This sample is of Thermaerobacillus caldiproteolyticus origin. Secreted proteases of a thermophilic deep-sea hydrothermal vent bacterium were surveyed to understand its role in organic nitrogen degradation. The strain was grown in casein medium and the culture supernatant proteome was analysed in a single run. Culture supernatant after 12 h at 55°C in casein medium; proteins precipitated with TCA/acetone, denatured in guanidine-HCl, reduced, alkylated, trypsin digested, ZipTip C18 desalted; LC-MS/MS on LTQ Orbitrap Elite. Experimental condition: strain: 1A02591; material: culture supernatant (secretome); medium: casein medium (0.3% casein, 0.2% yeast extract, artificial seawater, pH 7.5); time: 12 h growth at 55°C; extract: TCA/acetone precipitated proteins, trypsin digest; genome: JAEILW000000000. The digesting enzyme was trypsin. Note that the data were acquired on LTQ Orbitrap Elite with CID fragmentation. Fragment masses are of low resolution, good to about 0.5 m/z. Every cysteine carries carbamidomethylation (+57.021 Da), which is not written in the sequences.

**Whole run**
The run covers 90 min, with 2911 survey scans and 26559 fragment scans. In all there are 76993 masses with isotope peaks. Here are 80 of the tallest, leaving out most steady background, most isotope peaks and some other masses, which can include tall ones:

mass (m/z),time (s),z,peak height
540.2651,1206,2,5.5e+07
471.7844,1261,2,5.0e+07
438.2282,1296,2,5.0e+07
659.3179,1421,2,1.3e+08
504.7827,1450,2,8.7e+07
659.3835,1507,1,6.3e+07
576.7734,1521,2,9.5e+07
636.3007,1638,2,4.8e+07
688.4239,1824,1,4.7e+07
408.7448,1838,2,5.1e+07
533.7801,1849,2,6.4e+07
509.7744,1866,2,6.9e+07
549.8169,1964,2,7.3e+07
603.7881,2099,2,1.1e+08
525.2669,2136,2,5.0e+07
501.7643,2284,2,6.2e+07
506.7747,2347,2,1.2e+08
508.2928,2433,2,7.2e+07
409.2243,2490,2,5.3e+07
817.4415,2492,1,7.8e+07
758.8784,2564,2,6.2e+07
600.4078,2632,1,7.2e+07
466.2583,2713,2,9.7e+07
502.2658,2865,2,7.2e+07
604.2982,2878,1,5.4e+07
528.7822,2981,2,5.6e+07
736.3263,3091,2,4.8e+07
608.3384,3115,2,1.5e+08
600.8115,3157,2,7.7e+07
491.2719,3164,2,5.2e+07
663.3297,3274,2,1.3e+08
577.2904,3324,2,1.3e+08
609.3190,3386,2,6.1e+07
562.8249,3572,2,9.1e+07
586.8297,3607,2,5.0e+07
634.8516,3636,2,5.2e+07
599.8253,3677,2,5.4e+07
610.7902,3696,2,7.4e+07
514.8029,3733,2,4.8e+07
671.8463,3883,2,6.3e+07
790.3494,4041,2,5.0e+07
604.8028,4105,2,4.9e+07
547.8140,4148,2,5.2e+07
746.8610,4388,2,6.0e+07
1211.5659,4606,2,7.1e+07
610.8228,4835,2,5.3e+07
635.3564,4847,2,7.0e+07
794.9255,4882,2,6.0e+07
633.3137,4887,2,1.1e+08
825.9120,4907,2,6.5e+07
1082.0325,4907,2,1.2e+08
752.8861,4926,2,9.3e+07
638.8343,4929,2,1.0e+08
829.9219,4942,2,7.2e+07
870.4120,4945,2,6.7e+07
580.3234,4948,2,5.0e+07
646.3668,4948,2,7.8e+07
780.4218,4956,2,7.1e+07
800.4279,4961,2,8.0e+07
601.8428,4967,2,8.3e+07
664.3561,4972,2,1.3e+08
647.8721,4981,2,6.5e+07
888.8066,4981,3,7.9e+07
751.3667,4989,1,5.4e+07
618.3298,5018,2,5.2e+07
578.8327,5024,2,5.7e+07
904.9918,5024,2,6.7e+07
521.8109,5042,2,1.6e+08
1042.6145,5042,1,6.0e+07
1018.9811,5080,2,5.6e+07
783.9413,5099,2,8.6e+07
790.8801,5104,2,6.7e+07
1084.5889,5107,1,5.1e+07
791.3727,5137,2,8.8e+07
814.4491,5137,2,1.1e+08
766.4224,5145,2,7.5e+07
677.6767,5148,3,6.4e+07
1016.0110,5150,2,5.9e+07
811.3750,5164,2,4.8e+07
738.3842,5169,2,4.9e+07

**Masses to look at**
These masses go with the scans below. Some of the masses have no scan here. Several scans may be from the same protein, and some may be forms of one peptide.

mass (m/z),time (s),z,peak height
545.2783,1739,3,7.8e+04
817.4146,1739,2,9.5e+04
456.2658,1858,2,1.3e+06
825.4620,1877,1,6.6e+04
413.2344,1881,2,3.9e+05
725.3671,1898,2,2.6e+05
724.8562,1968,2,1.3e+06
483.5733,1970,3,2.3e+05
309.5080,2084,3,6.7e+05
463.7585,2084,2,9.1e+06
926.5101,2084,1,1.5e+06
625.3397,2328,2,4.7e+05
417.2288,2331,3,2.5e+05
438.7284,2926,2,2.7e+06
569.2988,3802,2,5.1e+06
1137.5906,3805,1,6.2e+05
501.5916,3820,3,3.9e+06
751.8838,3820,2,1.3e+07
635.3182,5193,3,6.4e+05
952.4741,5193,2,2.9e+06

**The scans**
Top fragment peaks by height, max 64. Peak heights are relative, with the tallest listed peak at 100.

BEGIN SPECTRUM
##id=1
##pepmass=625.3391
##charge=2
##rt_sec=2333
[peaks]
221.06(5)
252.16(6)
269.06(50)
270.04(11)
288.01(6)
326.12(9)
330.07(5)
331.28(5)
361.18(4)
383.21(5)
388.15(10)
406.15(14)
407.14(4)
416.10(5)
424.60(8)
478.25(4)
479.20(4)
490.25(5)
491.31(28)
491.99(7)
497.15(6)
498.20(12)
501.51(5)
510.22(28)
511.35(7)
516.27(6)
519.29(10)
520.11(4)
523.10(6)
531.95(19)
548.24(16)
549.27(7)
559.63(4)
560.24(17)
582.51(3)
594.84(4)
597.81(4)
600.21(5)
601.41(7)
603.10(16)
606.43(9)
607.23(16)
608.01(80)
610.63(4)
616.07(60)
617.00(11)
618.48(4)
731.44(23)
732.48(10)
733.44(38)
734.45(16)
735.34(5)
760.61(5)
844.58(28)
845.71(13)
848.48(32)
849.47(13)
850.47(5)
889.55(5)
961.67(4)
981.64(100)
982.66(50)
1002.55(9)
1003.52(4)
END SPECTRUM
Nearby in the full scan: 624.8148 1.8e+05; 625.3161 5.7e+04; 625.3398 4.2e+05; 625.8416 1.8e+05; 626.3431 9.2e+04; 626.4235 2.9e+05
Best candidate: MHHLIQEITK - 99%
Protein: Large ribosomal subunit protein bL19 (rplS, A0A7W0BXH4, Thermaerobacillus caldiproteolyticus)
Fragment assignments:
361.18 → y3
490.25 → y4
618.48 → y5
731.44 → y6
844.58 → y7
981.64 → y8
269.06 → b2
406.15 → b3
519.29 → b4
889.55 → b7
1002.55 → b8
601.41 → y5-NH3
388.15 → b3-H2O
491.31 → a4 or y8++
616.07 → p-H2O++
407.14 → b3 M+1
520.11 → b4 M+1
732.48 → y6 M+1
845.71 → y7 M+1
982.66 → y8 M+1
1003.52 → b8 M+1

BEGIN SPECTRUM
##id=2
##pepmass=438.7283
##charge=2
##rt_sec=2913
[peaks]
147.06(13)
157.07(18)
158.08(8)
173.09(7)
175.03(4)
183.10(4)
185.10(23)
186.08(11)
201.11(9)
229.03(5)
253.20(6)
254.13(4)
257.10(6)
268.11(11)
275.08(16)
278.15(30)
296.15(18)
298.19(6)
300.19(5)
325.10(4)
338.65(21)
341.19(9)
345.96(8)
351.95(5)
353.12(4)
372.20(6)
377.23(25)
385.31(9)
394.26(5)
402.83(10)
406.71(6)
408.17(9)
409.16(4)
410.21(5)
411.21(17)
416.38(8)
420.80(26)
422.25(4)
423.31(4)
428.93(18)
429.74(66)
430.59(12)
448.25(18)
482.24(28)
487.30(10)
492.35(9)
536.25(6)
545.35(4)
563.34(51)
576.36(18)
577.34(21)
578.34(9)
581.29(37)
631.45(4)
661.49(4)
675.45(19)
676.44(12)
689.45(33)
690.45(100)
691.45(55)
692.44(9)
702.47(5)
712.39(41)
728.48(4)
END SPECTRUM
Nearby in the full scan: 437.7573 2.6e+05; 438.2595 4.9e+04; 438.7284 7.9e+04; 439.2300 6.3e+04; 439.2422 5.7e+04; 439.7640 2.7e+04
Best candidate: EAIDAVMK - 99%
Protein: 3-hydroxybutyryl-CoA dehydrogenase (HNR31_001211, A0A7V9Z5M9, Thermaerobacillus caldiproteolyticus)
Fragment assignments:
147.06 → y1
278.15 → y2
377.23 → y3
448.25 → y4
563.34 → y5
338.65 → y6++
201.11 → b2
545.35 → y5-H2O
183.10 → b2-H2O
296.15 → b3-H2O
411.21 → b4-H2O
482.24 → b5-H2O
581.29 → b6-H2O
712.39 → b7-H2O
173.09 → a2
429.74 → p-H2O++

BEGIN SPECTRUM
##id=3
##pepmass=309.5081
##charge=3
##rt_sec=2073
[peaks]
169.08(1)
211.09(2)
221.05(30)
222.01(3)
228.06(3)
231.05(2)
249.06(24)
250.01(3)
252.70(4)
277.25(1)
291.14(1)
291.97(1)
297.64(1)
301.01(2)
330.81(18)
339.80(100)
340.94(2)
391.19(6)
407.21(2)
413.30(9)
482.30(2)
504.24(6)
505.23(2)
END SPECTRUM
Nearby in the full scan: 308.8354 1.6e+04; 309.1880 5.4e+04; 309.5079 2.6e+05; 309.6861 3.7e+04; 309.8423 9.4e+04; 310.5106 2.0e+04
Best candidate: TFPVHTPK - 99%
Protein: Large ribosomal subunit protein bL19 (rplS, A0A7W0BXH4, Thermaerobacillus caldiproteolyticus)
Fragment assignments:
339.80 → y6++
413.30 → y7++
249.06 → b2
330.81 → y6-H2O++
221.05 → a2 or y6-H2O+++

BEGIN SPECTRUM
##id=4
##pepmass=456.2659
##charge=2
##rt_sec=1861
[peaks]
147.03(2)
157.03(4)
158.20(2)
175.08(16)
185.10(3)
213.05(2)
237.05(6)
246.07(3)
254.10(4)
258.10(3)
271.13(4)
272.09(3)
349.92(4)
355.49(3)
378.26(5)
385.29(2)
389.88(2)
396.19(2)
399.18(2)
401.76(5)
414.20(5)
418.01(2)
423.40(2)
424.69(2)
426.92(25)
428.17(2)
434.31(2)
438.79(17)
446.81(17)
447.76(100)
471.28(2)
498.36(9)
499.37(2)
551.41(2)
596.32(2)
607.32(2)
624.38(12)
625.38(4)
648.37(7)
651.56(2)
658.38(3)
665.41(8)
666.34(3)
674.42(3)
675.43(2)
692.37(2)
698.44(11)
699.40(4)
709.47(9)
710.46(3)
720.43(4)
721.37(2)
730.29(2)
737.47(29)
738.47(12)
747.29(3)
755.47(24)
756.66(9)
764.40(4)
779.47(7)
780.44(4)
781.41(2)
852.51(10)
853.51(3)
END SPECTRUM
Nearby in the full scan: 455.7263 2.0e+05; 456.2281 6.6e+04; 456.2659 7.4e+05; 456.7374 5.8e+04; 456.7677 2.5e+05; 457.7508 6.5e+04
Best candidate: RPCPLLR - 99%
Protein: 3-hydroxybutyryl-CoA dehydrogenase (HNR31_001211, A0A7V9Z5M9, Thermaerobacillus caldiproteolyticus)
Fragment assignments:
175.08 → y1
498.36 → y4
658.38 → y5
755.47 → y6
378.26 → y6++
414.20 → b3
624.38 → b5
737.47 → b6
271.13 → y2-NH3
396.19 → b3-H2O
607.32 → b5-NH3
720.43 → b6-NH3
709.47 → a6
499.37 → y4 M+1
625.38 → b5 M+1
721.37 → b6-NH3 M+1
756.66 → y6 M+1

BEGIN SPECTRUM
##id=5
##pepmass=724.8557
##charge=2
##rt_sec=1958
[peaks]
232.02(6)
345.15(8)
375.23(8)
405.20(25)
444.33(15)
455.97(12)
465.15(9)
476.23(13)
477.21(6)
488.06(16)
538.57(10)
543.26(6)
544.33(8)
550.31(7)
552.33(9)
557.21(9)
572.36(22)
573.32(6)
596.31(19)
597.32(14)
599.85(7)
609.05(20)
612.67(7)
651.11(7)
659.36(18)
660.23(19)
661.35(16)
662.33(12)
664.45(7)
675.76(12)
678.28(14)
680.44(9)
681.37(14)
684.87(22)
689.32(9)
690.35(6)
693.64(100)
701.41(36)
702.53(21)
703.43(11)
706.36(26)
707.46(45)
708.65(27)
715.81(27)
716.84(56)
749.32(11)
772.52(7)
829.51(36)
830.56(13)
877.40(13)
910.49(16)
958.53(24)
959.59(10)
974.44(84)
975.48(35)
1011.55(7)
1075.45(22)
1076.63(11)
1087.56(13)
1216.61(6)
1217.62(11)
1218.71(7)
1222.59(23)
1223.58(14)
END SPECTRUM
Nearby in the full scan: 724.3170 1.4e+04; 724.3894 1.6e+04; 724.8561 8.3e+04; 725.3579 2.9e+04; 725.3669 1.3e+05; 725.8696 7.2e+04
Best candidate: MTEEEKEQVLGR - 99%
Protein: 3-hydroxybutyryl-CoA dehydrogenase (HNR31_001211, A0A7V9Z5M9, Thermaerobacillus caldiproteolyticus)
Fragment assignments:
232.02 → y2
345.15 → y3
444.33 → y4
572.36 → y5
701.41 → y6
829.51 → y7
958.53 → y8
1087.56 → y9
1216.61 → y10
609.05 → y10++
659.36 → y11++
877.40 → b7
1217.62 → b10
599.85 → y10-H2O++
715.81 → p-H2O++
716.84 → p-NH3++
573.32 → y5 M+1
702.53 → y6 M+1
830.56 → y7 M+1
959.59 → y8 M+1
1218.71 → b10 M+1

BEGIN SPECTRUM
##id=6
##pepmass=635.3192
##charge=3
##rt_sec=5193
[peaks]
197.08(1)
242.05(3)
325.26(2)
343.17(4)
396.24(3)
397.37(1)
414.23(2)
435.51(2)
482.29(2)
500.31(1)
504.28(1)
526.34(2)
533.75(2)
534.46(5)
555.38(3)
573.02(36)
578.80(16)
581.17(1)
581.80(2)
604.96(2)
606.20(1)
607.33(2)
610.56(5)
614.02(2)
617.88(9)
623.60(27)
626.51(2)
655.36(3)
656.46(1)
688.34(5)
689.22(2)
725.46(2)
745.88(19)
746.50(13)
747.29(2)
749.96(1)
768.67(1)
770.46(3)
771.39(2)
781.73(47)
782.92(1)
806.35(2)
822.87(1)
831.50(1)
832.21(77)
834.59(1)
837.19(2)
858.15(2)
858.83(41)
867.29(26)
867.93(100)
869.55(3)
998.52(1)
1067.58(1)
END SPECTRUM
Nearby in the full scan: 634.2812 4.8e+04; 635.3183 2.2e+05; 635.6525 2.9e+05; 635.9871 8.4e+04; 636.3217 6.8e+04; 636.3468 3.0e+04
Best candidate: GLATADDVYETIEHITR - 99%
Protein: 3-hydroxybutyryl-CoA dehydrogenase (HNR31_001211, A0A7V9Z5M9, Thermaerobacillus caldiproteolyticus)
Fragment assignments:
526.34 → y4
655.36 → y5
869.55 → y7
998.52 → y8
688.34 → y11++
745.88 → y12++
781.73 → y13++
832.21 → y14++
867.29 → y15++
578.80 → y15+++
242.05 → b3
343.17 → b4
414.23 → b5
396.24 → b5-H2O
397.37 → b5-H2O M+1
656.46 → y5 M+1

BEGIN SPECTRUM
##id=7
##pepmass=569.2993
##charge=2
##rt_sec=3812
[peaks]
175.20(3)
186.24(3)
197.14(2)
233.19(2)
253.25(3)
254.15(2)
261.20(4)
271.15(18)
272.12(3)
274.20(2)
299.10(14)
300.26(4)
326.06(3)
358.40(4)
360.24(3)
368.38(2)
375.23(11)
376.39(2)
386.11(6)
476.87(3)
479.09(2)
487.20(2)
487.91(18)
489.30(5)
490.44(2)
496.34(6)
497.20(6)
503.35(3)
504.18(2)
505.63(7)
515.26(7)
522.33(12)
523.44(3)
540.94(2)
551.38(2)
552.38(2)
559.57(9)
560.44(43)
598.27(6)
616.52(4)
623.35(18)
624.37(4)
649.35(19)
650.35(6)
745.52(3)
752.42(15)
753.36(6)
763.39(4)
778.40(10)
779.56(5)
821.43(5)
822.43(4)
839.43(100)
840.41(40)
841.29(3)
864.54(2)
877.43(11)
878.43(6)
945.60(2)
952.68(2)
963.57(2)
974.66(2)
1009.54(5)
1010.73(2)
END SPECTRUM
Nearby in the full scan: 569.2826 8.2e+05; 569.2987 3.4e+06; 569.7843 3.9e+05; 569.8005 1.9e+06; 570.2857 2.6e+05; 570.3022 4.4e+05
Best candidate: GAGISETFTVR - 99%
Protein: Large ribosomal subunit protein bL19 (rplS, A0A7W0BXH4, Thermaerobacillus caldiproteolyticus)
Fragment assignments:
175.20 → y1
274.20 → y2
375.23 → y3
522.33 → y4
623.35 → y5
752.42 → y6
839.43 → y7
476.87 → y8++
1009.54 → y9
186.24 → b3
299.10 → b4
386.11 → b5
515.26 → b6
763.39 → b8
864.54 → b9
963.57 → b10
821.43 → y7-H2O
598.27 → b7-H2O
271.15 → a4
560.44 → p-H2O++
376.39 → y3 M+1
523.44 → y4 M+1
624.37 → y5 M+1
753.36 → y6 M+1
840.41 → y7 M+1
1010.73 → y9 M+1

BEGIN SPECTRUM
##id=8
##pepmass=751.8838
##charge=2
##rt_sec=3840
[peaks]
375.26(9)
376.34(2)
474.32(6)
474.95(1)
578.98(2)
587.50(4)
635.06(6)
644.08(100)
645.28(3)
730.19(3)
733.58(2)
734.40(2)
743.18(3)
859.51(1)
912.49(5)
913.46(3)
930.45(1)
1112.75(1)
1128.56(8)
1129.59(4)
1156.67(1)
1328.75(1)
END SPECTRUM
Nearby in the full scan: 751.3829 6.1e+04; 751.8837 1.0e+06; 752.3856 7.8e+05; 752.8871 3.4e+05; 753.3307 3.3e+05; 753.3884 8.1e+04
Best candidate: TDLPEFRPGDTVR - 90%
Protein: Large ribosomal subunit protein bL19 (rplS, A0A7W0BXH4, Thermaerobacillus caldiproteolyticus)
Fragment assignments:
375.26 → y3
474.32 → y8++
587.50 → y10++
859.51 → b7
1128.56 → b10
1328.75 → b12
635.06 → y11-H2O++
644.08 → y11++ or y6
743.18 → p-H2O++
376.34 → y3 M+1
1129.59 → b10 M+1

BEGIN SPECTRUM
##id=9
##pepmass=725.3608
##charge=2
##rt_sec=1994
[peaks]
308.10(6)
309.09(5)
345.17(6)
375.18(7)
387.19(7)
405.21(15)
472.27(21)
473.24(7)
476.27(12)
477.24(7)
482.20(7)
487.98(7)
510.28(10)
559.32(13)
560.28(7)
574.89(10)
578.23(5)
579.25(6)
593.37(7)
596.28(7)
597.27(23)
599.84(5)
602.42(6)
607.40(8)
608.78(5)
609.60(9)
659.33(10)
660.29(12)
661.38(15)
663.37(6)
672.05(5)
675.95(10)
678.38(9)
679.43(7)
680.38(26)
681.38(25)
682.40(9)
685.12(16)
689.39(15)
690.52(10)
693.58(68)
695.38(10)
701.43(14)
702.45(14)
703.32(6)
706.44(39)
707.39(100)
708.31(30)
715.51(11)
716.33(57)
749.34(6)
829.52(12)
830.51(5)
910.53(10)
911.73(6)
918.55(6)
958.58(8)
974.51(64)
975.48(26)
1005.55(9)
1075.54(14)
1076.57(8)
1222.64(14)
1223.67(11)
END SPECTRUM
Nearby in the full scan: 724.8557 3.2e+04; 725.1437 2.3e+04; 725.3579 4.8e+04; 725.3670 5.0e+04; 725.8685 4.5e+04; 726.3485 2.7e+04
Best candidate: MTEEEKEQVLGR selected as M+1 - 80% / something else - 20%
Protein: 3-hydroxybutyryl-CoA dehydrogenase (HNR31_001211, A0A7V9Z5M9, Thermaerobacillus caldiproteolyticus), if the peptide is right
Fragment assignments:
345.17 → y3
701.43 → y6
829.52 → y7
958.58 → y8
608.78 → y10++
659.33 → y11++
1005.55 → b8
716.33 → p-H2O++
830.51 → y7 M+1

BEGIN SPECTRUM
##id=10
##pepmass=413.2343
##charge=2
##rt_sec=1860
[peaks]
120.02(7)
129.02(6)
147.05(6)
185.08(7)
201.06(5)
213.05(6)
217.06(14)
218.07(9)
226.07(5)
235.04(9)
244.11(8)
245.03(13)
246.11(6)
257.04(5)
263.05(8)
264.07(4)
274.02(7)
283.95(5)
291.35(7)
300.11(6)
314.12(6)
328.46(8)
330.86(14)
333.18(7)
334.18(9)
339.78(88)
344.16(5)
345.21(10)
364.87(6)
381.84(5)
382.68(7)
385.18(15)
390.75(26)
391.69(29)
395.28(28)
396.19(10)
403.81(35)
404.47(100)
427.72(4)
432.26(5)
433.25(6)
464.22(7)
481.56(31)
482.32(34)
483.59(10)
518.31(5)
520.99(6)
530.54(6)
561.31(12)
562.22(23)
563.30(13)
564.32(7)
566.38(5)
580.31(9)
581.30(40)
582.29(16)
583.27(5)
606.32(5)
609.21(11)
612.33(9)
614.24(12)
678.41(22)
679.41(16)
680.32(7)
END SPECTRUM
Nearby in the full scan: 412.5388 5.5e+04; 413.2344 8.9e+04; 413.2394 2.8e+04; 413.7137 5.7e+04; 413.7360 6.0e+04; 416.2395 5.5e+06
Best candidate: FPVHTPK - 99%
Protein: Large ribosomal subunit protein bL19 (rplS, A0A7W0BXH4, Thermaerobacillus caldiproteolyticus)
Fragment assignments:
147.05 → y1
244.11 → y2
345.21 → y3
482.32 → y4
581.30 → y5
678.41 → y6
339.78 → y6++
245.03 → b2
344.16 → b3
217.06 → a2
404.47 → p-H2O++

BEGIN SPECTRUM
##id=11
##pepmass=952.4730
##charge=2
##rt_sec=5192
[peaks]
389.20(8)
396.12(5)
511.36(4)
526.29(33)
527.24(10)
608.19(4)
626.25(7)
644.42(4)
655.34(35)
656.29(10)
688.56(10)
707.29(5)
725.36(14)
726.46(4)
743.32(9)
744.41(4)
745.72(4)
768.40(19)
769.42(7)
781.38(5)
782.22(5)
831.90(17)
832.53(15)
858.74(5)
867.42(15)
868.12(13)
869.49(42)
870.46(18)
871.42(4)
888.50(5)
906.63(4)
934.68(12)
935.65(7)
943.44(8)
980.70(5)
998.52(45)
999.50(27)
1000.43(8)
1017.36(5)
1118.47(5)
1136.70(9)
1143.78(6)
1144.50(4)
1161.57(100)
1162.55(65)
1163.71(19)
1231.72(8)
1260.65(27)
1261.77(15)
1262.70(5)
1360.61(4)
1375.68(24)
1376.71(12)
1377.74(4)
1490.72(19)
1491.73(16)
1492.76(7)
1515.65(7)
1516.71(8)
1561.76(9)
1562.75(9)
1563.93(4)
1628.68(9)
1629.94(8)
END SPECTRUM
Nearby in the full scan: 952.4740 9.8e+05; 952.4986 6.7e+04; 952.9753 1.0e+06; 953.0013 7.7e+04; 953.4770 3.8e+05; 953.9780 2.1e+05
The same neutral mass as scan 6, at another charge and at about the same time. Recurring here: scan 6's y4, y5, y7, y8, y11++, y13++, y14++ and y15++.
Best candidate: GLATADDVYETIEHITR - 99%
Protein: 3-hydroxybutyryl-CoA dehydrogenase (HNR31_001211, A0A7V9Z5M9, Thermaerobacillus caldiproteolyticus)
Fragment assignments:
389.20 → y3
526.29 → y4
655.34 → y5
768.40 → y6
869.49 → y7
998.52 → y8
1161.57 → y9
1260.65 → y10
1375.68 → y11
688.56 → y11++
1490.72 → y12
1561.76 → y13
781.38 → y13++
831.90 → y14++
867.42 → y15++
644.42 → b7
743.32 → b8
1515.65 → b14
1628.68 → b15
1144.50 → y9-NH3
396.12 → b5-H2O
511.36 → b6-H2O
626.25 → b7-H2O
725.36 → b8-H2O
888.50 → b9-H2O
1017.36 → b10-H2O
1118.47 → b11-H2O
1231.72 → b12-H2O
1360.61 → b13-H2O
943.44 → p-H2O++
527.24 → y4 M+1
656.29 → y5 M+1
726.46 → b8-H2O M+1
744.41 → b8 M+1
769.42 → y6 M+1
870.46 → y7 M+1
999.50 → y8 M+1
1162.55 → y9 M+1
1261.77 → y10 M+1
1376.71 → y11 M+1
1491.73 → y12 M+1
1516.71 → b14 M+1
1562.75 → y13 M+1

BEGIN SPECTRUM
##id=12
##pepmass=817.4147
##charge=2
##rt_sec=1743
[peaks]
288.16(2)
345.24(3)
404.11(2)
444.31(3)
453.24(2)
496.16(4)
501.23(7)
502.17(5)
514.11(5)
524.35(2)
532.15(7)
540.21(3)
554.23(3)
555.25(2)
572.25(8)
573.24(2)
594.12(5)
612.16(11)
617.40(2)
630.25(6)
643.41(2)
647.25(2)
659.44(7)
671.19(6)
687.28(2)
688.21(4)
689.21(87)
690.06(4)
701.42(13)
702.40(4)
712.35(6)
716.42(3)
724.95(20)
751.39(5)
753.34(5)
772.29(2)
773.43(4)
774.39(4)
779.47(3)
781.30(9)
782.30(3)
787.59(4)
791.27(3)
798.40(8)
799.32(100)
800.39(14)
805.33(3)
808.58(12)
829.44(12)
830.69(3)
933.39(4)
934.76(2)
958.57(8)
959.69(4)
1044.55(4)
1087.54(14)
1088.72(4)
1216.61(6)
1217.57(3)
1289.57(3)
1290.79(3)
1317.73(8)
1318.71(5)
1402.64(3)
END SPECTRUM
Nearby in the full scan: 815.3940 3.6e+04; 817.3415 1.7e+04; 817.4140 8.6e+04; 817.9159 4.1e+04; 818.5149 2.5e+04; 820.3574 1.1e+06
Against scan 5, the neutral mass is about 185.12 Da heavier. Shared peaks include scan 5's y3, y4, y5, y6, y7, y8, y9 and y10. Shifted by that mass: scan 5's b10 to 1402.64 (b12 here).
Best candidate: GKMTEEEKEQVLGR - 99%
Protein: 3-hydroxybutyryl-CoA dehydrogenase (HNR31_001211, A0A7V9Z5M9, Thermaerobacillus caldiproteolyticus)
Fragment assignments:
345.24 → y3
444.31 → y4
572.25 → y5
701.42 → y6
829.44 → y7
958.57 → y8
1087.54 → y9
1216.61 → y10
1317.73 → y11
724.95 → y12++
805.33 → b7
933.39 → b8
1289.57 → b11
1402.64 → b12
1044.55 → b9-H2O
808.58 → p-H2O++
573.24 → y5 M+1
702.40 → y6 M+1
959.69 → y8 M+1
1088.72 → y9 M+1
1217.57 → y10 M+1
1318.71 → y11 M+1

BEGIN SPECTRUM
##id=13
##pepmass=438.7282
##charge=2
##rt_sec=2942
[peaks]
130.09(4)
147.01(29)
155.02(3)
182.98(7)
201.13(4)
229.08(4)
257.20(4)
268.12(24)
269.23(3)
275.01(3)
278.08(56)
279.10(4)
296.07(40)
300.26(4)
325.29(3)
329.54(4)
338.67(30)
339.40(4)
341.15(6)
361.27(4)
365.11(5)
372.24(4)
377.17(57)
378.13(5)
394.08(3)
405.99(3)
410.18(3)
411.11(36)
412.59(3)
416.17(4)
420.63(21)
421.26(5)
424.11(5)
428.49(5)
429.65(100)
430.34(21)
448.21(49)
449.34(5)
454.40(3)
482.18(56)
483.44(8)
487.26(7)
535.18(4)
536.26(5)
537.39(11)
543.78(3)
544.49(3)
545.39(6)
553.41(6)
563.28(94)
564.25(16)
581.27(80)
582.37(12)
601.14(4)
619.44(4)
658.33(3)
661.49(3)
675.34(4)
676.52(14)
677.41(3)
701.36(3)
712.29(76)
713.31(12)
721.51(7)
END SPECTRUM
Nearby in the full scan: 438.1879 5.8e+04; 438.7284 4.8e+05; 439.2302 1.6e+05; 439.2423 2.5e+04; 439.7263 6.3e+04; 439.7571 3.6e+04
The same precursor as scan 2 and at about the same time. Recurring here: that scan's b2, y1, y2, y3, y4, y5 and y6++.
Best candidate: EAIDAVMK - 99%
Protein: 3-hydroxybutyryl-CoA dehydrogenase (HNR31_001211, A0A7V9Z5M9, Thermaerobacillus caldiproteolyticus)
Fragment assignments:
147.01 → y1
278.08 → y2
377.17 → y3
448.21 → y4
563.28 → y5
676.52 → y6
338.67 → y6++
201.13 → b2
658.33 → y6-H2O
182.98 → b2-H2O
296.07 → b3-H2O
411.11 → b4-H2O
482.18 → b5-H2O
581.27 → b6-H2O
712.29 → b7-H2O
429.65 → p-H2O++
378.13 → y3 M+1
449.34 → y4 M+1
564.25 → y5 M+1
582.37 → b6-H2O M+1
677.41 → y6 M+1
713.31 → b7-H2O M+1

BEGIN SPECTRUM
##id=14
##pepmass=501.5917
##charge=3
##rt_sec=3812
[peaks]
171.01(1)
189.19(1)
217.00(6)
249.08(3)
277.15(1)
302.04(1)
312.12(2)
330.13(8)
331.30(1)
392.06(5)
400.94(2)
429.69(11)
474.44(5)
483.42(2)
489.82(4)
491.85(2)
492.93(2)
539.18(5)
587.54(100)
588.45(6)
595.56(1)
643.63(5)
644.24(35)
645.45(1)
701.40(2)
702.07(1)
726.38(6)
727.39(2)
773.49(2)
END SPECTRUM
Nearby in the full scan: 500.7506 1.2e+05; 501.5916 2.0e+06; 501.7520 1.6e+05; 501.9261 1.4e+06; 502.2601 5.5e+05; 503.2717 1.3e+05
Best candidate: TDLPEFRPGDTVR - 99%
Protein: Large ribosomal subunit protein bL19 (rplS, A0A7W0BXH4, Thermaerobacillus caldiproteolyticus)
Fragment assignments:
644.24 → y6
400.94 → y7++
474.44 → y8++
587.54 → y10++
643.63 → y11++
429.69 → y11+++
701.40 → y12++
217.00 → b2
330.13 → b3

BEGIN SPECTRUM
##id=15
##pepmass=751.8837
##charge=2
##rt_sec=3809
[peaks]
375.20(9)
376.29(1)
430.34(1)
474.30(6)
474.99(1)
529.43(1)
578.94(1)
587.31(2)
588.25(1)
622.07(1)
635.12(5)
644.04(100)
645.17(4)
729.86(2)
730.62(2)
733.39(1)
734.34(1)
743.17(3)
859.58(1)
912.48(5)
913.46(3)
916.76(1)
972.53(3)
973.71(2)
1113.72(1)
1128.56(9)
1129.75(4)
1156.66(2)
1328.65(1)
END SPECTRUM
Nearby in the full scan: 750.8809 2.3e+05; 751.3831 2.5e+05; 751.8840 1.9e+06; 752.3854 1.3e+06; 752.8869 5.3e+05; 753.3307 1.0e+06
Same precursor as scan 8. The peaks in common include scan 8's b10, b12, y3, y8++ and y10++.
Best candidate: TDLPEFRPGDTVR - 90%
Protein: Large ribosomal subunit protein bL19 (rplS, A0A7W0BXH4, Thermaerobacillus caldiproteolyticus)
Fragment assignments:
375.20 → y3
474.30 → y8++
587.31 → y10++
1128.56 → b10
1328.65 → b12
644.04 → y11++ or y6
376.29 → y3 M+1
1129.75 → b10 M+1

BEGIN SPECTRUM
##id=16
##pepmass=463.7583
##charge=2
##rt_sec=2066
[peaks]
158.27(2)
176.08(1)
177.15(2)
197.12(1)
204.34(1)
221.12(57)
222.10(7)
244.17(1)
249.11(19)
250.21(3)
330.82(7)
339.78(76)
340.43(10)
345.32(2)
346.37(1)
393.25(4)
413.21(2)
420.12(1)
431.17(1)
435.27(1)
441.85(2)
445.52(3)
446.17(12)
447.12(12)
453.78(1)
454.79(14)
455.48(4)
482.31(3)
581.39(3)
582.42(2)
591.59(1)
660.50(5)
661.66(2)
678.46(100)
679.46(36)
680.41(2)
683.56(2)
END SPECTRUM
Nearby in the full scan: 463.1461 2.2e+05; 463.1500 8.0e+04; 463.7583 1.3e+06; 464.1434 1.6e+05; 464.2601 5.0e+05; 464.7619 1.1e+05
Same neutral mass as scan 3, in a different charge state and at about the same time. The peaks in common include that scan's b2, y6++ and y7++.
Best candidate: TFPVHTPK - 99%
Protein: Large ribosomal subunit protein bL19 (rplS, A0A7W0BXH4, Thermaerobacillus caldiproteolyticus)
Fragment assignments:
482.31 → y4
581.39 → y5
678.46 → y6
339.78 → y6++
413.21 → y7++
249.11 → b2
445.52 → b4
660.50 → y6-H2O
330.82 → y6-H2O++
221.12 → a2
454.79 → p-H2O++
661.66 → y6-H2O M+1
679.46 → y6 M+1

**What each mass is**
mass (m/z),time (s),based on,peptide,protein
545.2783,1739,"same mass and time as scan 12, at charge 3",GKMTEEEKEQVLGR,3-hydroxybutyryl-CoA dehydrogenase (A0A7V9Z5M9)
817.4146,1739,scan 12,GKMTEEEKEQVLGR,3-hydroxybutyryl-CoA dehydrogenase (A0A7V9Z5M9)
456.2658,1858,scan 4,RPCPLLR,3-hydroxybutyryl-CoA dehydrogenase (A0A7V9Z5M9)
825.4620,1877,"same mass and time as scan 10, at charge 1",FPVHTPK,rplS
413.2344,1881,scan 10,FPVHTPK,rplS
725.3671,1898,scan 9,MTEEEKEQVLGR selected as M+1 (uncertain),"3-hydroxybutyryl-CoA dehydrogenase (A0A7V9Z5M9), if the peptide is right"
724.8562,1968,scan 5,MTEEEKEQVLGR,3-hydroxybutyryl-CoA dehydrogenase (A0A7V9Z5M9)
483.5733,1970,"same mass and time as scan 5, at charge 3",MTEEEKEQVLGR,3-hydroxybutyryl-CoA dehydrogenase (A0A7V9Z5M9)
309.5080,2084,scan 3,TFPVHTPK,rplS
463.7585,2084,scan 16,TFPVHTPK,rplS
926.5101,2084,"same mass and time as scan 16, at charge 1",TFPVHTPK,rplS
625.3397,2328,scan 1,MHHLIQEITK,rplS
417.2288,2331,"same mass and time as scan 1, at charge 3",MHHLIQEITK,rplS
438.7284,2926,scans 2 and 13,EAIDAVMK,3-hydroxybutyryl-CoA dehydrogenase (A0A7V9Z5M9)
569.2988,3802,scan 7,GAGISETFTVR,rplS
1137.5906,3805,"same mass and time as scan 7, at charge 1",GAGISETFTVR,rplS
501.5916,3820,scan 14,TDLPEFRPGDTVR,rplS
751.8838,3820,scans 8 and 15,TDLPEFRPGDTVR,rplS
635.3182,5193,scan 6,GLATADDVYETIEHITR,3-hydroxybutyryl-CoA dehydrogenase (A0A7V9Z5M9)
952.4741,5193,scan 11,GLATADDVYETIEHITR,3-hydroxybutyryl-CoA dehydrogenase (A0A7V9Z5M9)

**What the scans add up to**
- Scans 1, 3, 7, 8, 10, 14, 15 and 16: 5 peptides of Large ribosomal subunit protein bL19 (rplS, A0A7W0BXH4, Thermaerobacillus caldiproteolyticus). These scans cover residues 2-11, 16-28, 53-63 and 74-81 of its 116 residues.
- Scans 2, 4, 5, 6, 11, 12 and 13: 5 peptides of 3-hydroxybutyryl-CoA dehydrogenase (HNR31_001211, A0A7V9Z5M9, Thermaerobacillus caldiproteolyticus). These scans cover residues 57-70, 156-172, 212-219 and 257-263 of its 283 residues. Scan 9 may belong here too.